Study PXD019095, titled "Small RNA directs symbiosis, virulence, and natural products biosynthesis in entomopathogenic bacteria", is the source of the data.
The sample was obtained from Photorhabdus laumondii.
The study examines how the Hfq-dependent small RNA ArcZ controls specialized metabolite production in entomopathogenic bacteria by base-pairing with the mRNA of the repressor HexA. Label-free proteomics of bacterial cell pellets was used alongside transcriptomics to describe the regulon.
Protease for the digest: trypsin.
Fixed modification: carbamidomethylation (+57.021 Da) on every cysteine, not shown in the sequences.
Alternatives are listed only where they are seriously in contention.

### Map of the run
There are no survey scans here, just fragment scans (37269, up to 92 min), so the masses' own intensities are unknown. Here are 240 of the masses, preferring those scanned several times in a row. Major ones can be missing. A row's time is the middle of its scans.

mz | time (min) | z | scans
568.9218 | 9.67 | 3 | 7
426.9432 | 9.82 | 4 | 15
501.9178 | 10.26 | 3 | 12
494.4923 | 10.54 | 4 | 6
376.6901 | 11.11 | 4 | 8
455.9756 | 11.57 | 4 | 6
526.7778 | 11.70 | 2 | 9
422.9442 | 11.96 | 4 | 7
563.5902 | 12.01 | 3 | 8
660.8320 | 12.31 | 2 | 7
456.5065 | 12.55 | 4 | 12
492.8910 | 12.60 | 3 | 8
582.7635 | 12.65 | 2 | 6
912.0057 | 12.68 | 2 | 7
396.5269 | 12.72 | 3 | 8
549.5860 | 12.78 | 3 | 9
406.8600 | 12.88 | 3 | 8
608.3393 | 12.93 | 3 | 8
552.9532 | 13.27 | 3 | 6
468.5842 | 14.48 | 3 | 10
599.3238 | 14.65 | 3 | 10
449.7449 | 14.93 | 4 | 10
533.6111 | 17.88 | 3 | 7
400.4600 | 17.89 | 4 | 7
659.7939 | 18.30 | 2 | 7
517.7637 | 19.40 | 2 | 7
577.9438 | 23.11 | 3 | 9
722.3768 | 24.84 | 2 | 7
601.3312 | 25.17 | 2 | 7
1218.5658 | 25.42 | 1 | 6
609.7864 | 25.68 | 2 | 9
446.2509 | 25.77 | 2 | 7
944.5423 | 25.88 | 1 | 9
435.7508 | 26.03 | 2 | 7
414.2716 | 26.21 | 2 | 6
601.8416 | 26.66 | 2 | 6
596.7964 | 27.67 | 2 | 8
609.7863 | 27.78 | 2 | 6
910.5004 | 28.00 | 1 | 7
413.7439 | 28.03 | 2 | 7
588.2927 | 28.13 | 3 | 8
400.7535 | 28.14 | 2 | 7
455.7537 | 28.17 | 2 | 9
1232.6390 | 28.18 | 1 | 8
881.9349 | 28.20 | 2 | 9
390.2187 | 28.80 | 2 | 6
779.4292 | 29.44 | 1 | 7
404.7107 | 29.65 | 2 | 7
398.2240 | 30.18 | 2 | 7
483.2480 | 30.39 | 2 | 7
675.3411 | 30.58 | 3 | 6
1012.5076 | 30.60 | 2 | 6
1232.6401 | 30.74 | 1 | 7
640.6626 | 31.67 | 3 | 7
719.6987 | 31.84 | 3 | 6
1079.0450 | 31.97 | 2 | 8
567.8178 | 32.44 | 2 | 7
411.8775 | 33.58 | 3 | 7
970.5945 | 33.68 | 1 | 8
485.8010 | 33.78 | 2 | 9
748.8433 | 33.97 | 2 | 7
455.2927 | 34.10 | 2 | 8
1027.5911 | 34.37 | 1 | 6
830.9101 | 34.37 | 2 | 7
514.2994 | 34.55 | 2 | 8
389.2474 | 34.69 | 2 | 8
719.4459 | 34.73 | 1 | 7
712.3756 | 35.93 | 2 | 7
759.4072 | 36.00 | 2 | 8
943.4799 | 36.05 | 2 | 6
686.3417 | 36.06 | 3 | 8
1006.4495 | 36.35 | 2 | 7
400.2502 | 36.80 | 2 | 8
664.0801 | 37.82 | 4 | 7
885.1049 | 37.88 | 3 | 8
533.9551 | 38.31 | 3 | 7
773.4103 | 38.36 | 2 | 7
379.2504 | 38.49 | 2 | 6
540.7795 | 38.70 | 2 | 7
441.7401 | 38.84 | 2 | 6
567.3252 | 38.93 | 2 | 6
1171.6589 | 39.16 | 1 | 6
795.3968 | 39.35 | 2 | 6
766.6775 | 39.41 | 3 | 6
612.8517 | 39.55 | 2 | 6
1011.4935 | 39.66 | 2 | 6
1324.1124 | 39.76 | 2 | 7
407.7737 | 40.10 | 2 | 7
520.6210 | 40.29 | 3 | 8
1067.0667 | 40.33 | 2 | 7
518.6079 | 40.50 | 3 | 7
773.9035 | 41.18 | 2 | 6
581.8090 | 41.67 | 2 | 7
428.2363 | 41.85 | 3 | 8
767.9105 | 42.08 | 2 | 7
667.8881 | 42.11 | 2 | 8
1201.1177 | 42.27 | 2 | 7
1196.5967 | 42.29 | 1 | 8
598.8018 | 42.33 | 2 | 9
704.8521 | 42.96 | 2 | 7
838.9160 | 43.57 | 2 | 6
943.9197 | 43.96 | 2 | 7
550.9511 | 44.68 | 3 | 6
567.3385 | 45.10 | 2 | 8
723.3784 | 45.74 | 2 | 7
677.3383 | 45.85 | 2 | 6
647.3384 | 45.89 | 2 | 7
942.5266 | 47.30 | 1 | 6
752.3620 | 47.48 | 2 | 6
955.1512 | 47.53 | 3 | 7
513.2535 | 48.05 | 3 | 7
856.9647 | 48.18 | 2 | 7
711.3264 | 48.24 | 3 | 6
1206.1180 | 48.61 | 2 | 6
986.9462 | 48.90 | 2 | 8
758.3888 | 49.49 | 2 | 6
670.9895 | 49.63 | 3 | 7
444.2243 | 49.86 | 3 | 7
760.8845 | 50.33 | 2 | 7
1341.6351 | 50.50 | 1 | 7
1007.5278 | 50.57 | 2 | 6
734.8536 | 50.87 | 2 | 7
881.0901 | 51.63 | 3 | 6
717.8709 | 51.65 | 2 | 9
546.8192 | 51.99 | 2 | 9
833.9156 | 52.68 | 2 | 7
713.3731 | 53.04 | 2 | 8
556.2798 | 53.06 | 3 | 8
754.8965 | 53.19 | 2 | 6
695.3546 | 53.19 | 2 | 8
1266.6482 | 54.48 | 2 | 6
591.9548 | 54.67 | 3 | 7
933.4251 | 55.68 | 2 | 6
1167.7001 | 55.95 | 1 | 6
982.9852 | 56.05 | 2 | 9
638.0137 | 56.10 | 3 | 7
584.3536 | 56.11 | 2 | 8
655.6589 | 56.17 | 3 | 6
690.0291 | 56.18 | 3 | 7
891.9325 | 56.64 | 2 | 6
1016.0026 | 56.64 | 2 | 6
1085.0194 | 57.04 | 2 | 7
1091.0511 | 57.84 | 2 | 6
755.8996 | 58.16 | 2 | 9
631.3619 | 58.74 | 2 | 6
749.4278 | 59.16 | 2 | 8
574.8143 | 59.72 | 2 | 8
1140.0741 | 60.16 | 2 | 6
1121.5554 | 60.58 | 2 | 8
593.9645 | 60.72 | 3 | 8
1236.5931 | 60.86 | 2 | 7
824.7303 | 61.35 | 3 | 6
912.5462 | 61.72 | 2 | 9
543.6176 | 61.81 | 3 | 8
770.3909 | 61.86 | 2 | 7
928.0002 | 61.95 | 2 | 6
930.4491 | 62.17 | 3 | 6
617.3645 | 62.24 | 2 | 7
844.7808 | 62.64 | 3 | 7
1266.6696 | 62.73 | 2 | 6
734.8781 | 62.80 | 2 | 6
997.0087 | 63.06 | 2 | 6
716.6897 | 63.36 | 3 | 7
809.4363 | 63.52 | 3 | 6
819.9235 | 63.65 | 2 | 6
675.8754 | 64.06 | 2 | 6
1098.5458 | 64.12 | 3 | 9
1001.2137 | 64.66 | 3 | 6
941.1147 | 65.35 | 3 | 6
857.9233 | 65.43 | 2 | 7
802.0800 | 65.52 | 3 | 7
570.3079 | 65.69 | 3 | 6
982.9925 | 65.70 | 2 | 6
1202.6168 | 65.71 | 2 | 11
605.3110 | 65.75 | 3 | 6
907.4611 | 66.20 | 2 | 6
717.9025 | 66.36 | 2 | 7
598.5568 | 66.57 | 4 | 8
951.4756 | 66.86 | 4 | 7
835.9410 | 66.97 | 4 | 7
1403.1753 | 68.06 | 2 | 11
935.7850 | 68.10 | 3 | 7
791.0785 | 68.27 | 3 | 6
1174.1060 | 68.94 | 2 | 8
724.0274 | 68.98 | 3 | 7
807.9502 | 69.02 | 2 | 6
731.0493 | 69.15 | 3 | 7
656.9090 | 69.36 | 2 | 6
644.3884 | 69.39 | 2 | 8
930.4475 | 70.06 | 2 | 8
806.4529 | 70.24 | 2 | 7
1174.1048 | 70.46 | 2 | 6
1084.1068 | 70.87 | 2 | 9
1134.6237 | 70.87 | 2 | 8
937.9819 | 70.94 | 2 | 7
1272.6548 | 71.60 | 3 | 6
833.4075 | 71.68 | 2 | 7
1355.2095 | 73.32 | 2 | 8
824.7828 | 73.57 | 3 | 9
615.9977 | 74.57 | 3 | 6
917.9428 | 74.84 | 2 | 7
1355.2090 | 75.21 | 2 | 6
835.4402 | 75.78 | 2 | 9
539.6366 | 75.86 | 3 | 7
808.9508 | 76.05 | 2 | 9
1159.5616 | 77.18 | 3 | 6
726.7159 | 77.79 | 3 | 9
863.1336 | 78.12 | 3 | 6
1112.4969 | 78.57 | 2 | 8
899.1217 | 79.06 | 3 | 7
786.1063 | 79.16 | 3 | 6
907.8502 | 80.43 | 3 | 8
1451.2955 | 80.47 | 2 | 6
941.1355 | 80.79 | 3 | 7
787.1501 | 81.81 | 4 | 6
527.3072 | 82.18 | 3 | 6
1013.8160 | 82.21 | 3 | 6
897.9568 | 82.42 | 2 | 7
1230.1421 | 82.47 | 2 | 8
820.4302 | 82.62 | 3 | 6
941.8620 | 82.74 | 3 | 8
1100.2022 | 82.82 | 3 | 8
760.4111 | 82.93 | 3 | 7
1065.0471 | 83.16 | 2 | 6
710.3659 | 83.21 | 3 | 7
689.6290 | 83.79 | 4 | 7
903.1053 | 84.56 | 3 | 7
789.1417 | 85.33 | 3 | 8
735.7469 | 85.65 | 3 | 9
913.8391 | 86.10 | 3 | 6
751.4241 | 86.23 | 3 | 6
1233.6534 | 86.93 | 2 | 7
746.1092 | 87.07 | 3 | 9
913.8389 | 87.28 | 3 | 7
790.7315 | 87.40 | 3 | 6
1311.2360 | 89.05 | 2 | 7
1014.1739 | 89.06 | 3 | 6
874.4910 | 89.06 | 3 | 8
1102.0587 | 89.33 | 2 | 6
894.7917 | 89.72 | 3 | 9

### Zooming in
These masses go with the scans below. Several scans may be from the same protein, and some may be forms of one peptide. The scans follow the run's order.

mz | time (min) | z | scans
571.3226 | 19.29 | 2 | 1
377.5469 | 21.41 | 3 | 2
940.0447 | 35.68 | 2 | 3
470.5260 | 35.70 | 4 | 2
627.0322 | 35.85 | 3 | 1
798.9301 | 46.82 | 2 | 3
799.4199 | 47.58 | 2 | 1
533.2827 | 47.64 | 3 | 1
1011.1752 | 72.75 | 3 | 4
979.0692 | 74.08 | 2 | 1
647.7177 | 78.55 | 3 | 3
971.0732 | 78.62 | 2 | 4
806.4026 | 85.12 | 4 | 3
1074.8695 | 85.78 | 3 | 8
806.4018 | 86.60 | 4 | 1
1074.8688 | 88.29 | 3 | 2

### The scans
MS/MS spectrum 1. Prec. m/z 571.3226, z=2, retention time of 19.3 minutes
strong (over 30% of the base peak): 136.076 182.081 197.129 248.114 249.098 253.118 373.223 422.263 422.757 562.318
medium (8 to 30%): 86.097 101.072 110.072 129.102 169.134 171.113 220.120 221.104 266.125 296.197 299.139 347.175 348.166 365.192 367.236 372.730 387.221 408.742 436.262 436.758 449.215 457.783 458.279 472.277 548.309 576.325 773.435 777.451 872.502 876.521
What each peak is:
ion	m/z
y1 +Y	182.081
y2 +A	253.118
y5 +PVV	548.309
y7 +TK	777.451
y8 +V	876.521
b2 +QH	266.125
b3 +V	365.192
b2-18	248.114
b2-17	249.098
b3-17	348.166
b4-17	449.215
b5-18	576.325
b7-17	773.435
b7-17(2+)	387.221
b8-17	872.502
b8-18(2+)	436.262
b8-17(2+)	436.758
b9-17(2+)	472.277
a1	101.072
p-18(2+)	562.318
internal PV-28	169.134
internal VA	171.113
internal PV	197.129
internal PVV	296.197
internal PVVA	367.236
imm. H	110.072
imm. Y	136.076
Proposed sequence: QHVTKPVVAY [near certain]
Source protein: Succinate--CoA ligase [ADP-forming] subunit alpha (sucD, A0A6L9JF05)

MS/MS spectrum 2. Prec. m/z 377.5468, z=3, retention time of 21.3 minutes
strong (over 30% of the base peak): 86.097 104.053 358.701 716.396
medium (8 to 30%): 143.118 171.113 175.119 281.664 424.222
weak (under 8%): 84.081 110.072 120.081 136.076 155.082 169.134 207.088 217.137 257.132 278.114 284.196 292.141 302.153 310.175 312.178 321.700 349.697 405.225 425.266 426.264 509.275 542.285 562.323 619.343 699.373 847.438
What each peak is:
ion	m/z
y1 +R	175.119
y2 +H	312.178
y3 +I	425.266
y4 +H	562.323
y4(2+)	281.664
y5 +G	619.343
y5(2+)	310.175
y6 +P	716.396
y6(2+)	358.701
y7 +M	847.438
y7(2+)	424.222
y9(2+) +GI	509.275
b2 +IG	171.113
b3 +I	284.196
y6-17	699.373
a2	143.118
internal PG	155.082
internal PGH	292.141
internal GIM	302.153
internal PGHI	405.225
internal PGHIH	542.285
imm. L/I	86.097
imm. M	104.053
imm. H	110.072
y3 iso1	426.264
Proposed sequence: IGIMPGHIHR [near certain]
Source protein: Succinate--CoA ligase [ADP-forming] subunit alpha (sucD, A0A6L9JF05)

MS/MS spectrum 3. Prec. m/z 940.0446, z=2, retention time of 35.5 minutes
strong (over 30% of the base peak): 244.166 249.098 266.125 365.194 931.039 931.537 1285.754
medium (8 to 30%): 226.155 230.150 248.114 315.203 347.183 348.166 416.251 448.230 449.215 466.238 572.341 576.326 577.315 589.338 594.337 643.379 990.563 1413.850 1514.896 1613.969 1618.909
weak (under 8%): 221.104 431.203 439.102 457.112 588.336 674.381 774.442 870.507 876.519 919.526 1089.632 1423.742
Relative to scan 1, the neutral mass is about 737.44 Da heavier. Recurring here: scan 1's b2 and b3. Moved by the same mass: that scan's y1 to 919.526 (y9 here), y2 to 990.563 (y10 here), y5 to 1285.754 (y13 here), y7 to 1514.896 (y15 here), y8 to 1613.969 (y16 here).
What each peak is:
ion	m/z
y2 +PK	244.166
y3 +A	315.203
y4 +T	416.251
y6 +GV	572.341
y7 +A	643.379
y9 +YI	919.526
y10 +A	990.563
y11 +V	1089.632
y13 +PV	1285.754
y14 +K	1413.850
y15 +T	1514.896
y16 +V	1613.969
b2 +QH	266.125
b3 +V	365.194
b4 +T	466.238
b5 +K	594.337
y2-18	226.155
b2-18	248.114
b2-17	249.098
b3-18	347.183
b3-17	348.166
b4-18	448.230
b4-17	449.215
b5-18	576.326
b5-17	577.315
b16-17	1618.909
p-18(2+)	931.039
p-17(2+)	931.537
internal TK	230.150
Proposed sequence: QHVTKPVVAYIAGVTAPK [near certain]
Source protein: Succinate--CoA ligase [ADP-forming] subunit alpha (sucD, A0A6L9JF05)

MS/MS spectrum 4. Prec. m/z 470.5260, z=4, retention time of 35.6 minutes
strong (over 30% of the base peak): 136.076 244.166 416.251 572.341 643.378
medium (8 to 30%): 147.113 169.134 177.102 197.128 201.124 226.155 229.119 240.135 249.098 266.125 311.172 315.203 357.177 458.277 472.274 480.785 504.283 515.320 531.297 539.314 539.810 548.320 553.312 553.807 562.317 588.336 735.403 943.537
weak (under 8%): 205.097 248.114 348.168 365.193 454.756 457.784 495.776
The same neutral mass as scan 3, in a different charge state and at about the same time. The peaks in common include that scan's b2, b3, y2, y3, y4, y6 and y7.
What each peak is:
ion	m/z
y1 +K	147.113
y2 +P	244.166
y3 +A	315.203
y4 +T	416.251
y5 +V	515.320
y6 +G	572.341
y7 +A	643.378
b2 +QH	266.125
b3 +V	365.193
b9(2+)	480.785
b10(2+) +Y	562.317
y2-18	226.155
b2-18	248.114
b2-17	249.098
b3-17	348.168
b9-17	943.537
b9-17(2+)	472.274
b10-18(2+)	553.312
b10-17(2+)	553.807
internal PV-28	169.134
internal PV	197.128
internal VT	201.124
imm. Y	136.076
Proposed sequence: QHVTKPVVAYIAGVTAPK [near certain]
Source protein: Succinate--CoA ligase [ADP-forming] subunit alpha (sucD, A0A6L9JF05)

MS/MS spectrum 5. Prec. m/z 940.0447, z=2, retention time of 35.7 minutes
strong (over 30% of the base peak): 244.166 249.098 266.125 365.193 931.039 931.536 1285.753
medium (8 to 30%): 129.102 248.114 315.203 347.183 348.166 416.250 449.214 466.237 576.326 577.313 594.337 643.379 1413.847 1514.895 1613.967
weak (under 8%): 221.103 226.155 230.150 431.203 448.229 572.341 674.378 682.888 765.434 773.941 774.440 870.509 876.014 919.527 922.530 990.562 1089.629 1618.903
The same neutral mass as scan 4, at another charge and at about the same time. Recurring here: scan 4's b2, b3, y2, y3, y4, y6 and y7.
What each peak is:
ion	m/z
y2 +PK	244.166
y3 +A	315.203
y4 +T	416.250
y6 +GV	572.341
y7 +A	643.379
y9 +YI	919.527
y10 +A	990.562
y11 +V	1089.629
y13 +PV	1285.753
y14 +K	1413.847
y15 +T	1514.895
y16 +V	1613.967
y17(2+) +H	876.014
b2 +QH	266.125
b3 +V	365.193
b4 +T	466.237
b5 +K	594.337
b13(2+)	682.888
y1-18	129.102
y2-18	226.155
b2-18	248.114
b2-17	249.098
b3-18	347.183
b3-17	348.166
b4-18	448.229
b4-17	449.214
b5-18	576.326
b5-17	577.313
b15-18(2+)	773.941
b15-17(2+)	774.440
b16-17	1618.903
p-18(2+)	931.039
p-17(2+)	931.536
internal TK	230.150
Proposed sequence: QHVTKPVVAYIAGVTAPK [near certain]
Source protein: Succinate--CoA ligase [ADP-forming] subunit alpha (sucD, A0A6L9JF05)

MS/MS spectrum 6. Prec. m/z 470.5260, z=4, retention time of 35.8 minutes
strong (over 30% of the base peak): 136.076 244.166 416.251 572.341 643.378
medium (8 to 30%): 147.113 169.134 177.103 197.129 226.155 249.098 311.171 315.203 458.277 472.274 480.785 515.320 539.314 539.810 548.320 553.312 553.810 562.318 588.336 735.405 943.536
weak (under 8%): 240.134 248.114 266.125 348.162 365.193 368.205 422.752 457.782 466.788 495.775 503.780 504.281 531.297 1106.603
The same precursor as scan 4 and at about the same time. The peaks in common include that scan's b10(2+), y1, y2, y3, y4, y5, y6 and y7.
What each peak is:
ion	m/z
y1 +K	147.113
y2 +P	244.166
y3 +A	315.203
y4 +T	416.251
y5 +V	515.320
y6 +G	572.341
y7 +A	643.378
b2 +QH	266.125
b3 +V	365.193
b9(2+)	480.785
b10(2+) +Y	562.318
y2-18	226.155
b2-18	248.114
b2-17	249.098
b9-17	943.536
b9-17(2+)	472.274
b10-17	1106.603
b10-18(2+)	553.312
b10-17(2+)	553.810
internal PV-28	169.134
internal PV	197.129
imm. Y	136.076
Proposed sequence: QHVTKPVVAYIAGVTAPK [near certain]
Source protein: Succinate--CoA ligase [ADP-forming] subunit alpha (sucD, A0A6L9JF05)

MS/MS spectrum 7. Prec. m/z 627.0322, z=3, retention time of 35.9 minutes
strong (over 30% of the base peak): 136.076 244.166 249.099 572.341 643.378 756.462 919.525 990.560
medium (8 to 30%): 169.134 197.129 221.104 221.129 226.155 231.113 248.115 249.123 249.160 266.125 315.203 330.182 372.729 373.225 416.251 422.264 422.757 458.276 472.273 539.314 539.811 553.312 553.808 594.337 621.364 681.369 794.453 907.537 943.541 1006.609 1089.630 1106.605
Same neutral mass as scan 5, at another charge and at about the same time. Shared peaks include scan 5's y2, y3, y4, y6, y7, y9, y10 and y11.
What each peak is:
ion	m/z
y2 +PK	244.166
y3 +A	315.203
y4 +T	416.251
y6 +GV	572.341
y7 +A	643.378
y8 +I	756.462
y9 +Y	919.525
y10 +A	990.560
y11 +V	1089.630
b2 +QH	266.125
b5 +VTK	594.337
y2-18	226.155
y5-18(2+)	249.160
b2-18	248.115
b2-17	249.099
b9-17	943.541
b9-17(2+)	472.273
b10-17	1106.605
b10-18(2+)	553.312
b10-17(2+)	553.808
internal PV-28	169.134
internal PV	197.129
imm. Y	136.076
Proposed sequence: QHVTKPVVAYIAGVTAPK [near certain]
Source protein: Succinate--CoA ligase [ADP-forming] subunit alpha (sucD, A0A6L9JF05)
Likely co-fragmented peptide: FTVLISPHVNK, charge 2, m/z 627.86; its peaks: b2 249.123, y6 681.369, y7 794.453, y8 907.537, y9 1006.609

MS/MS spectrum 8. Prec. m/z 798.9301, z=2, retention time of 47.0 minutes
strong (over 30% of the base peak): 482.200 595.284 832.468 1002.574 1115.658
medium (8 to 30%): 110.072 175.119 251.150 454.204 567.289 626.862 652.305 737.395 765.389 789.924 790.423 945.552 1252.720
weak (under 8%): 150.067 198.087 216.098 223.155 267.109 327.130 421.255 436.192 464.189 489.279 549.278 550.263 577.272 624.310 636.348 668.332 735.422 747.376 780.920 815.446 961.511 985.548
What each peak is:
ion	m/z
y1 +R	175.119
y4 +NTV	489.279
y5 +F	636.348
y6 +V	735.422
y7 +P	832.468
y8 +L	945.552
y9 +G	1002.574
y10 +L	1115.658
y11 +H	1252.720
y11(2+)	626.862
b3 +GGT	216.098
b5 +EH	482.200
b6 +L	595.284
b7 +G	652.305
b8 +L	765.389
b10 +PV	961.511
y7-17	815.446
y9-17	985.548
b3-18	198.087
b4-18	327.130
b5-18	464.189
b6-18	577.272
b8-18	747.376
a5	454.204
a6	567.289
a7	624.310
a8	737.395
p-18(2+)	789.924
p-17(2+)	790.423
internal HL-28	223.155
internal HL	251.150
internal EH	267.109
internal HLGL	421.255
imm. H	110.072
Proposed sequence: GGTEHLGLPVFNTVR [near certain]
Source protein: Succinate--CoA ligase [ADP-forming] subunit alpha (sucD, A0A6L9JF05)

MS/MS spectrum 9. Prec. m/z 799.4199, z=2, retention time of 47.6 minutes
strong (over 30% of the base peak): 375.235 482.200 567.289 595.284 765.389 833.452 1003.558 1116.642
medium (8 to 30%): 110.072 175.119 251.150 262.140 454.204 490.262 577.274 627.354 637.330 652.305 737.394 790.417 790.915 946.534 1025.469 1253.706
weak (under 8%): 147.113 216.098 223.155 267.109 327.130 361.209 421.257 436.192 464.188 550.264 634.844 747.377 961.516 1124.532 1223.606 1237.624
Against scan 8, this peptide measures about 0.98 Da heavier. Shared peaks include scan 8's b3, b5, b6, b7, b8, b10 and y1. Moved by the same mass: scan 8's y4 to 490.262, y5 to 637.330, y7 to 833.452, y8 to 946.534, y9 to 1003.558.
What each peak is:
ion	m/z
y1 +R	175.119
y3 +TV	375.235
y4 +N[Deamidated]	490.262
y5 +F	637.330
y7 +PV	833.452
y8 +L	946.534
y9 +G	1003.558
y10 +L	1116.642
y11 +H	1253.706
y11(2+)	627.354
b3 +GGT	216.098
b5 +EH	482.200
b6 +L	595.284
b7 +G	652.305
b8 +L	765.389
b10 +PV	961.516
b12 +FN[Deamidated]	1223.606
b4-18	327.130
b5-18	464.188
b6-18	577.274
b8-18	747.377
a5	454.204
a6	567.289
a8	737.394
p-18(2+)	790.417
p-17(2+)	790.915
internal HL-28	223.155
internal HL	251.150
internal EH	267.109
internal HLGL	421.257
imm. H	110.072
Proposed sequence: GGTEHLGLPVFN[Deamidated]TVR [near certain]
Source protein: Succinate--CoA ligase [ADP-forming] subunit alpha (sucD, A0A6L9JF05)

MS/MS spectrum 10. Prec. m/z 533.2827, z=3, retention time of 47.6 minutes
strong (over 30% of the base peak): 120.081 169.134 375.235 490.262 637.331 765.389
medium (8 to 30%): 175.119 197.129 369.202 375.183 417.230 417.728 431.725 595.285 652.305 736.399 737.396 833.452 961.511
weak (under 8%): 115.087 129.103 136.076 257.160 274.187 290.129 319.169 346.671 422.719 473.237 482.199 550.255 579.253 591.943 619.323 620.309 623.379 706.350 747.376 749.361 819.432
The same neutral mass as scan 9, at another charge and at about the same time. Recurring here: that scan's b7, b8, b10, y1, y3, y4, y5 and y7.
What each peak is:
ion	m/z
y1 +R	175.119
y2 +V	274.187
y3 +T	375.235
y4 +N[Deamidated]	490.262
y5 +F	637.331
y5(2+)	319.169
y6 +V	736.399
y7 +P	833.452
y7(2+)	417.230
b5	482.199
b6 +L	595.285
b7 +G	652.305
b8 +L	765.389
b9(2+) +P	431.725
b10 +V	961.511
y2-17	257.160
y4-17	473.237
y5-18	619.323
y5-17	620.309
b8-18	747.376
b9-18(2+)	422.719
a8	737.396
internal PV-28	169.134
internal PV	197.129
imm. F	120.081
Proposed sequence: GGTEHLGLPVFN[Deamidated]TVR [very likely]
Source protein: Succinate--CoA ligase [ADP-forming] subunit alpha (sucD, A0A6L9JF05)

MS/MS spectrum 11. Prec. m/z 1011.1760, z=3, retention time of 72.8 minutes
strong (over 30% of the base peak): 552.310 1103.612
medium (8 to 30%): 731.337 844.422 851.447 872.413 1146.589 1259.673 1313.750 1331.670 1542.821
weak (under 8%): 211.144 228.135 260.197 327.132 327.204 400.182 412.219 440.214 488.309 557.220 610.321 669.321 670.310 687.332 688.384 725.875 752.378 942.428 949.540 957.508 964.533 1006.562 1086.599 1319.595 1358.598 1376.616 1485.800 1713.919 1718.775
What each peak is:
ion	m/z
y2 +LK	260.197
y4 +DI	488.309
y8	949.540
y9 +G	1006.562
y10 +P	1103.612
y10(2+)	552.310
y12 +PI	1313.750
y14 +GD	1485.800
y15 +G	1542.821
b7	687.332
b9 +GQ	872.413
b13	1319.595
b14 +G	1376.616
b18	1718.775
b6-17	557.220
b7-18	669.321
b7-17	670.310
b10-17	942.428
b14-18	1358.598
a9	844.422
internal PI	211.144
internal GLG	228.135
internal GGDP	327.132
internal VGIG	327.204
Proposed sequence: QTTDAGLGQSTCVGIGGDPIPGSNFIDILK [very likely]
Source protein: Succinate--CoA ligase [ADP-forming] subunit alpha (sucD, A0A6L9JF05)

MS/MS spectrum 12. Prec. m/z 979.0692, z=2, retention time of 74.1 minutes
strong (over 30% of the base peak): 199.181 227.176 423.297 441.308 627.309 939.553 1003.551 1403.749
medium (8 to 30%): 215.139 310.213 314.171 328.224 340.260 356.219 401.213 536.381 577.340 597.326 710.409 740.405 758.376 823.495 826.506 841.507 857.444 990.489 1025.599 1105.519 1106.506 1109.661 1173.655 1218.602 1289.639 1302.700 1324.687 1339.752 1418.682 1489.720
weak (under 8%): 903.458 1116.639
What each peak is:
ion	m/z
y5	577.340
y9	1003.551
y10 +I	1116.639
y11 +G	1173.655
y12 +E	1302.700
y13 +T	1403.749
b2 +LI	227.176
b3 +I	340.260
b4 +T	441.308
b8	841.507
y9-64	939.553
y11-64	1109.661
y13-64	1339.752
b4-18	423.297
b5-18	536.381
b8-18	823.495
a2	199.181
internal IT	215.139
internal IIT-18	310.213
internal IIT	328.224
Proposed sequence: LIITITEGIPTLDM[Oxidation]LAVK [near certain]
Source protein: Succinate--CoA ligase [ADP-forming] subunit alpha (sucD, A0A6L9JF05)
Likely co-fragmented peptide: IIELAEALDSYIPEPER, charge 2, m/z 979.51; its peaks: b3 356.219, y3 401.213, y5 627.309, y6 740.405, y7 903.458, y8 990.489, y9 1105.519, y10 1218.602, y11 1289.639, y12 1418.682, y13 1489.720

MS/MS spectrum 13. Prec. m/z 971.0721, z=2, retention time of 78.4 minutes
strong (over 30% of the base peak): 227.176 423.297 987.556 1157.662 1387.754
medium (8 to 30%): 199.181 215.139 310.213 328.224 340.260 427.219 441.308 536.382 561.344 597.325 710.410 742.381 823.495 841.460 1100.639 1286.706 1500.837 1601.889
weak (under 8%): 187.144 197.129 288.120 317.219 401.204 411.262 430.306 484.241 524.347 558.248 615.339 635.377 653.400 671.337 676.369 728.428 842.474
Relative to scan 12, this peptide measures about 15.99 Da lighter. Recurring here: that scan's b2, b3 and b4. Moved by the same mass: scan 12's y5 to 561.344, y9 to 987.556, y10 to 1100.639, y11 to 1157.662, y12 to 1286.706.
What each peak is:
ion	m/z
y3 +AVK	317.219
y4 +L	430.306
y5 +M	561.344
y6 +D	676.369
y9 +PTL	987.556
y10 +I	1100.639
y11 +G	1157.662
y12 +E	1286.706
y13 +T	1387.754
y14 +I	1500.837
y15 +T	1601.889
b2 +LI	227.176
b3 +I	340.260
b4 +T	441.308
b4-18	423.297
b5-18	536.382
b8-18	823.495
a2	199.181
internal IT-28	187.144
internal IT-18	197.129
internal IT	215.139
internal TEG	288.120
internal IIT-18	310.213
internal IIT	328.224
internal ITEG	401.204
internal PTLD	427.219
internal PTLDML	671.337
Proposed sequence: LIITITEGIPTLDMLAVK [near certain]
Source protein: Succinate--CoA ligase [ADP-forming] subunit alpha (sucD, A0A6L9JF05)

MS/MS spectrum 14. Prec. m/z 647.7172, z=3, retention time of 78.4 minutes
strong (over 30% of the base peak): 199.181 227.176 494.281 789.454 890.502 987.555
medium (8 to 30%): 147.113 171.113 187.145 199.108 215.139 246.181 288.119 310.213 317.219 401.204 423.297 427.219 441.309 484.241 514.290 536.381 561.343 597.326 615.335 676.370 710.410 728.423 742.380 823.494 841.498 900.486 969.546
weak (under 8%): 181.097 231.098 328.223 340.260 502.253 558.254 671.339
Same neutral mass as scan 13, at another charge and at about the same time. Recurring here: scan 13's b2, b3, b4, y3, y5, y6 and y9.
What each peak is:
ion	m/z
y1 +K	147.113
y2 +V	246.181
y3 +A	317.219
y5 +ML	561.343
y6 +D	676.370
y7 +L	789.454
y8 +T	890.502
y9 +P	987.555
y9(2+)	494.281
b2 +LI	227.176
b3 +I	340.260
b4 +T	441.309
b8	841.498
y9-18	969.546
b4-18	423.297
b5-18	536.381
b8-18	823.494
a2	199.181
internal GI	171.113
internal PT-18	181.097
internal IT-28	187.145
internal PT	199.108
internal IT	215.139
internal TE	231.098
internal TEG	288.119
internal IIT-18	310.213
internal IIT	328.223
internal ITEG	401.204
internal PTLD	427.219
internal PTLDM	558.254
internal PTLDML	671.339
Proposed sequence: LIITITEGIPTLDMLAVK [near certain]
Source protein: Succinate--CoA ligase [ADP-forming] subunit alpha (sucD, A0A6L9JF05)

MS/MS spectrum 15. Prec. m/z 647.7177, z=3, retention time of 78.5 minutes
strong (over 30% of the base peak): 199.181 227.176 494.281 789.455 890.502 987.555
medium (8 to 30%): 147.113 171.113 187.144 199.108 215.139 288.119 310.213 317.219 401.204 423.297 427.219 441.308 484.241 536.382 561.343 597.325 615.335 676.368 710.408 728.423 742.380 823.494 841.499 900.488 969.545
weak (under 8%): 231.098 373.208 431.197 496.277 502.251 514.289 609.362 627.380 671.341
The same precursor as scan 14 and at about the same time. Shared peaks include scan 14's y1, y3, y5, y6, y7, y8, y9 and y9(2+).
What each peak is:
ion	m/z
y1 +K	147.113
y3 +AV	317.219
y5 +ML	561.343
y6 +D	676.368
y7 +L	789.455
y8 +T	890.502
y9 +P	987.555
y9(2+)	494.281
b2 +LI	227.176
b4 +IT	441.308
b8	841.499
y9-18	969.545
b4-18	423.297
b5-18	536.382
b8-18	823.494
a2	199.181
internal GI	171.113
internal IT-28	187.144
internal PT	199.108
internal IT	215.139
internal TE	231.098
internal TEG	288.119
internal ITEG	401.204
internal PTLD	427.219
internal DMLA	431.197
internal PTLDML	671.341
Proposed sequence: LIITITEGIPTLDMLAVK [near certain]
Source protein: Succinate--CoA ligase [ADP-forming] subunit alpha (sucD, A0A6L9JF05)

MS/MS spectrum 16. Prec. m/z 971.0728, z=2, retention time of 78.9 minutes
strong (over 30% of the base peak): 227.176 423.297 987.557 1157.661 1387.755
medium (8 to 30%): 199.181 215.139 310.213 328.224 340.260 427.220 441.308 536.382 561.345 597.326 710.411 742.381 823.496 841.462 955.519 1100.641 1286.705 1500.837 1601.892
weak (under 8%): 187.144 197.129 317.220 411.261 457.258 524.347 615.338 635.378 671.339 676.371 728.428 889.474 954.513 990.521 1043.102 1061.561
Same neutral mass as scan 15, in a different charge state and at about the same time. Recurring here: scan 15's b2, b4, y3, y5, y6 and y9.
What each peak is:
ion	m/z
y3 +AVK	317.220
y5 +ML	561.345
y6 +D	676.371
y9 +PTL	987.557
y10 +I	1100.641
y11 +G	1157.661
y12 +E	1286.705
y13 +T	1387.755
y14 +I	1500.837
y15 +T	1601.892
b2 +LI	227.176
b3 +I	340.260
b4 +T	441.308
b4-18	423.297
b5-18	536.382
b8-18	823.496
a2	199.181
internal IT-28	187.144
internal IT-18	197.129
internal IT	215.139
internal IIT-18	310.213
internal IIT	328.224
internal PTLD	427.220
internal PTLDML	671.339
Proposed sequence: LIITITEGIPTLDMLAVK [near certain]
Source protein: Succinate--CoA ligase [ADP-forming] subunit alpha (sucD, A0A6L9JF05)

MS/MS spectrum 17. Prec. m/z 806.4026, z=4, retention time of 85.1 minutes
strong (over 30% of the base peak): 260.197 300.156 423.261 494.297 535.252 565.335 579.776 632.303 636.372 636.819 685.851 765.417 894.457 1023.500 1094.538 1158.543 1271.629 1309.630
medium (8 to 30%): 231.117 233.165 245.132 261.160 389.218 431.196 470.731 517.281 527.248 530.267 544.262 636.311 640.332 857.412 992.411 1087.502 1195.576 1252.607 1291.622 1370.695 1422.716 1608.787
What each peak is:
ion	m/z
y2 +IK	260.197
y3 +Y	423.261
y4 +A	494.297
y5 +A	565.335
y6 +A	636.372
y7 +E	765.417
y8 +E	894.457
y9 +E	1023.500
y10 +A	1094.538
y11 +T	1195.576
y12 +G	1252.607
y13 +G	1309.630
y14 +I	1422.716
y16 +GE	1608.787
b2 +LF	261.160
b3 +Q	389.218
b4 +Q	517.281
b5 +D	632.303
b7 +PQ	857.412
b9 +TE	1087.502
b10 +A	1158.543
b11 +I	1271.629
b12 +V	1370.695
y13-18	1291.622
a2	233.165
internal VM	231.117
internal MI	245.132
internal IGE	300.156
internal MIGE	431.196
internal PQTEA	527.248
internal PQTEAI	640.332
Proposed sequence: LFQQDPQTEAIVMIGEIGGTAEEEAAAYIK [near certain]
Source protein: Succinate--CoA ligase [ADP-forming] subunit alpha (sucD, A0A6L9JF05)

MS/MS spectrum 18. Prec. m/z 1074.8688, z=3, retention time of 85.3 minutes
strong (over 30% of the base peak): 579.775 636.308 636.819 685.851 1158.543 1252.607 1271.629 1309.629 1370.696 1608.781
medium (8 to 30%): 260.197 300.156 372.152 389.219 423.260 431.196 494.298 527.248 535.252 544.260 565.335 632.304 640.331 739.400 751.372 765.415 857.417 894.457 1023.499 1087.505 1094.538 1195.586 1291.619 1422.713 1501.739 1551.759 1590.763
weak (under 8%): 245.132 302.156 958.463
The same neutral mass as scan 17, in a different charge state and at about the same time. The peaks in common include that scan's y8, y9, y10, y11, y12, y13, y14 and y16.
What each peak is:
ion	m/z
y2 +IK	260.197
y3 +Y	423.260
y4 +A	494.298
y5 +A	565.335
y7 +EA	765.415
y8 +E	894.457
y9 +E	1023.499
y10 +A	1094.538
y11 +T	1195.586
y12 +G	1252.607
y13 +G	1309.629
y14 +I	1422.713
y15 +E	1551.759
y16 +G	1608.781
b3 +LFQ	389.219
b5 +QD	632.304
b7 +PQ	857.417
b8 +T	958.463
b9 +E	1087.505
b10 +A	1158.543
b11 +I	1271.629
b12 +V	1370.696
b13 +M	1501.739
y13-18	1291.619
y16-18	1590.763
internal MI	245.132
internal IGE	300.156
internal MIG	302.156
internal QQD	372.152
internal MIGE	431.196
internal PQTEA	527.248
internal PQTEAI	640.331
Proposed sequence: LFQQDPQTEAIVMIGEIGGTAEEEAAAYIK [near certain]
Source protein: Succinate--CoA ligase [ADP-forming] subunit alpha (sucD, A0A6L9JF05)

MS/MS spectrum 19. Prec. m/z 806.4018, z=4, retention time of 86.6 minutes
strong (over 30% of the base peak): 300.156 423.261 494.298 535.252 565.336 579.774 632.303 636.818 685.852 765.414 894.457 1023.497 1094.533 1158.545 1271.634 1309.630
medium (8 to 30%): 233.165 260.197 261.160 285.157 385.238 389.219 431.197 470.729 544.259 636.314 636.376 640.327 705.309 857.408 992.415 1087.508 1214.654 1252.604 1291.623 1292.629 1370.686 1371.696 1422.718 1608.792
Same precursor as scan 17. The peaks in common include scan 17's y7, y8, y9, y10, y12, y13, y14 and y16.
What each peak is:
ion	m/z
y2 +IK	260.197
y3 +Y	423.261
y4 +A	494.298
y5 +A	565.336
y6 +A	636.376
y7 +E	765.414
y8 +E	894.457
y9 +E	1023.497
y10 +A	1094.533
y12 +GT	1252.604
y13 +G	1309.630
y14 +I	1422.718
y16 +GE	1608.792
b2 +LF	261.160
b3 +Q	389.219
b5 +QD	632.303
b7 +PQ	857.408
b9 +TE	1087.508
b10 +A	1158.545
b11 +I	1271.634
b12 +V	1370.686
y13-18	1291.623
a2	233.165
internal IGE	300.156
internal MIGE	431.197
internal PQTEAI	640.327
y13-18 iso1	1292.629
b12 iso1	1371.696
Proposed sequence: LFQQDPQTEAIVMIGEIGGTAEEEAAAYIK [near certain]
Source protein: Succinate--CoA ligase [ADP-forming] subunit alpha (sucD, A0A6L9JF05)

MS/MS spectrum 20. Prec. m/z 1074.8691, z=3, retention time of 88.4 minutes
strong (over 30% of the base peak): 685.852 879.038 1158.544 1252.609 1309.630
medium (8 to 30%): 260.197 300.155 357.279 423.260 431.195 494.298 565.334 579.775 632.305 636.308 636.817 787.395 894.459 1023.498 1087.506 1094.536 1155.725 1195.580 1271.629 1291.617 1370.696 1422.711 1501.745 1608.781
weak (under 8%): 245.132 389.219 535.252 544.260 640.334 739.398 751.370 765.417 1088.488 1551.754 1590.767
The same precursor as scan 18, but 3 min later. The peaks in common include scan 18's y9, y10, y11, y12, y13, y14, y15 and y16.
What each peak is:
ion	m/z
y2 +IK	260.197
y3 +Y	423.260
y4 +A	494.298
y5 +A	565.334
y7 +EA	765.417
y8 +E	894.459
y9 +E	1023.498
y10 +A	1094.536
y11 +T	1195.580
y12 +G	1252.609
y13 +G	1309.630
y14 +I	1422.711
y15 +E	1551.754
y16 +G	1608.781
b3 +LFQ	389.219
b5 +QD	632.305
b9	1087.506
b10 +A	1158.544
b11 +I	1271.629
b12 +V	1370.696
b13 +M	1501.745
y13-18	1291.617
y16-18	1590.767
internal MI	245.132
internal IGE	300.155
internal MIGE	431.195
internal PQTEAI	640.334
Proposed sequence: LFQQDPQTEAIVMIGEIGGTAEEEAAAYIK [near certain]
Source protein: Succinate--CoA ligase [ADP-forming] subunit alpha (sucD, A0A6L9JF05)

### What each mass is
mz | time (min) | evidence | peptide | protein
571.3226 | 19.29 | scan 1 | QHVTKPVVAY | sucD
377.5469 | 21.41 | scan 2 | IGIMPGHIHR | sucD
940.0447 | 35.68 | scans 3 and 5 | QHVTKPVVAYIAGVTAPK | sucD
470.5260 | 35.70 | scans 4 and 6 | QHVTKPVVAYIAGVTAPK | sucD
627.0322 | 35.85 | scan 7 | QHVTKPVVAYIAGVTAPK | sucD
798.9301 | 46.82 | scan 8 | GGTEHLGLPVFNTVR | sucD
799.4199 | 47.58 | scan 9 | GGTEHLGLPVFN[Deamidated]TVR | sucD
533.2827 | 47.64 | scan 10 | GGTEHLGLPVFN[Deamidated]TVR | sucD
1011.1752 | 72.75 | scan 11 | QTTDAGLGQSTCVGIGGDPIPGSNFIDILK | sucD
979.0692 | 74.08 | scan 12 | LIITITEGIPTLDM[Oxidation]LAVK | sucD
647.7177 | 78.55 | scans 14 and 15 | LIITITEGIPTLDMLAVK | sucD
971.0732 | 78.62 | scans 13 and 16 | LIITITEGIPTLDMLAVK | sucD
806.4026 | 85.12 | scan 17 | LFQQDPQTEAIVMIGEIGGTAEEEAAAYIK | sucD
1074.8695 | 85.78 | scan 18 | LFQQDPQTEAIVMIGEIGGTAEEEAAAYIK | sucD
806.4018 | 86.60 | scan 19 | LFQQDPQTEAIVMIGEIGGTAEEEAAAYIK | sucD
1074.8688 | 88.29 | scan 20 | LFQQDPQTEAIVMIGEIGGTAEEEAAAYIK | sucD

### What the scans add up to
- Scans 1, 2, 3, 4, 5, 6, 7, 8, 9, 10, 11, 12, 13, 14, 15, 16, 17, 18, 19 and 20: 7 peptides of Succinate--CoA ligase [ADP-forming] subunit alpha (sucD, A0A6L9JF05). These scans cover residues 44-58, 92-109, 135-144 and 164-241 of its 291 residues.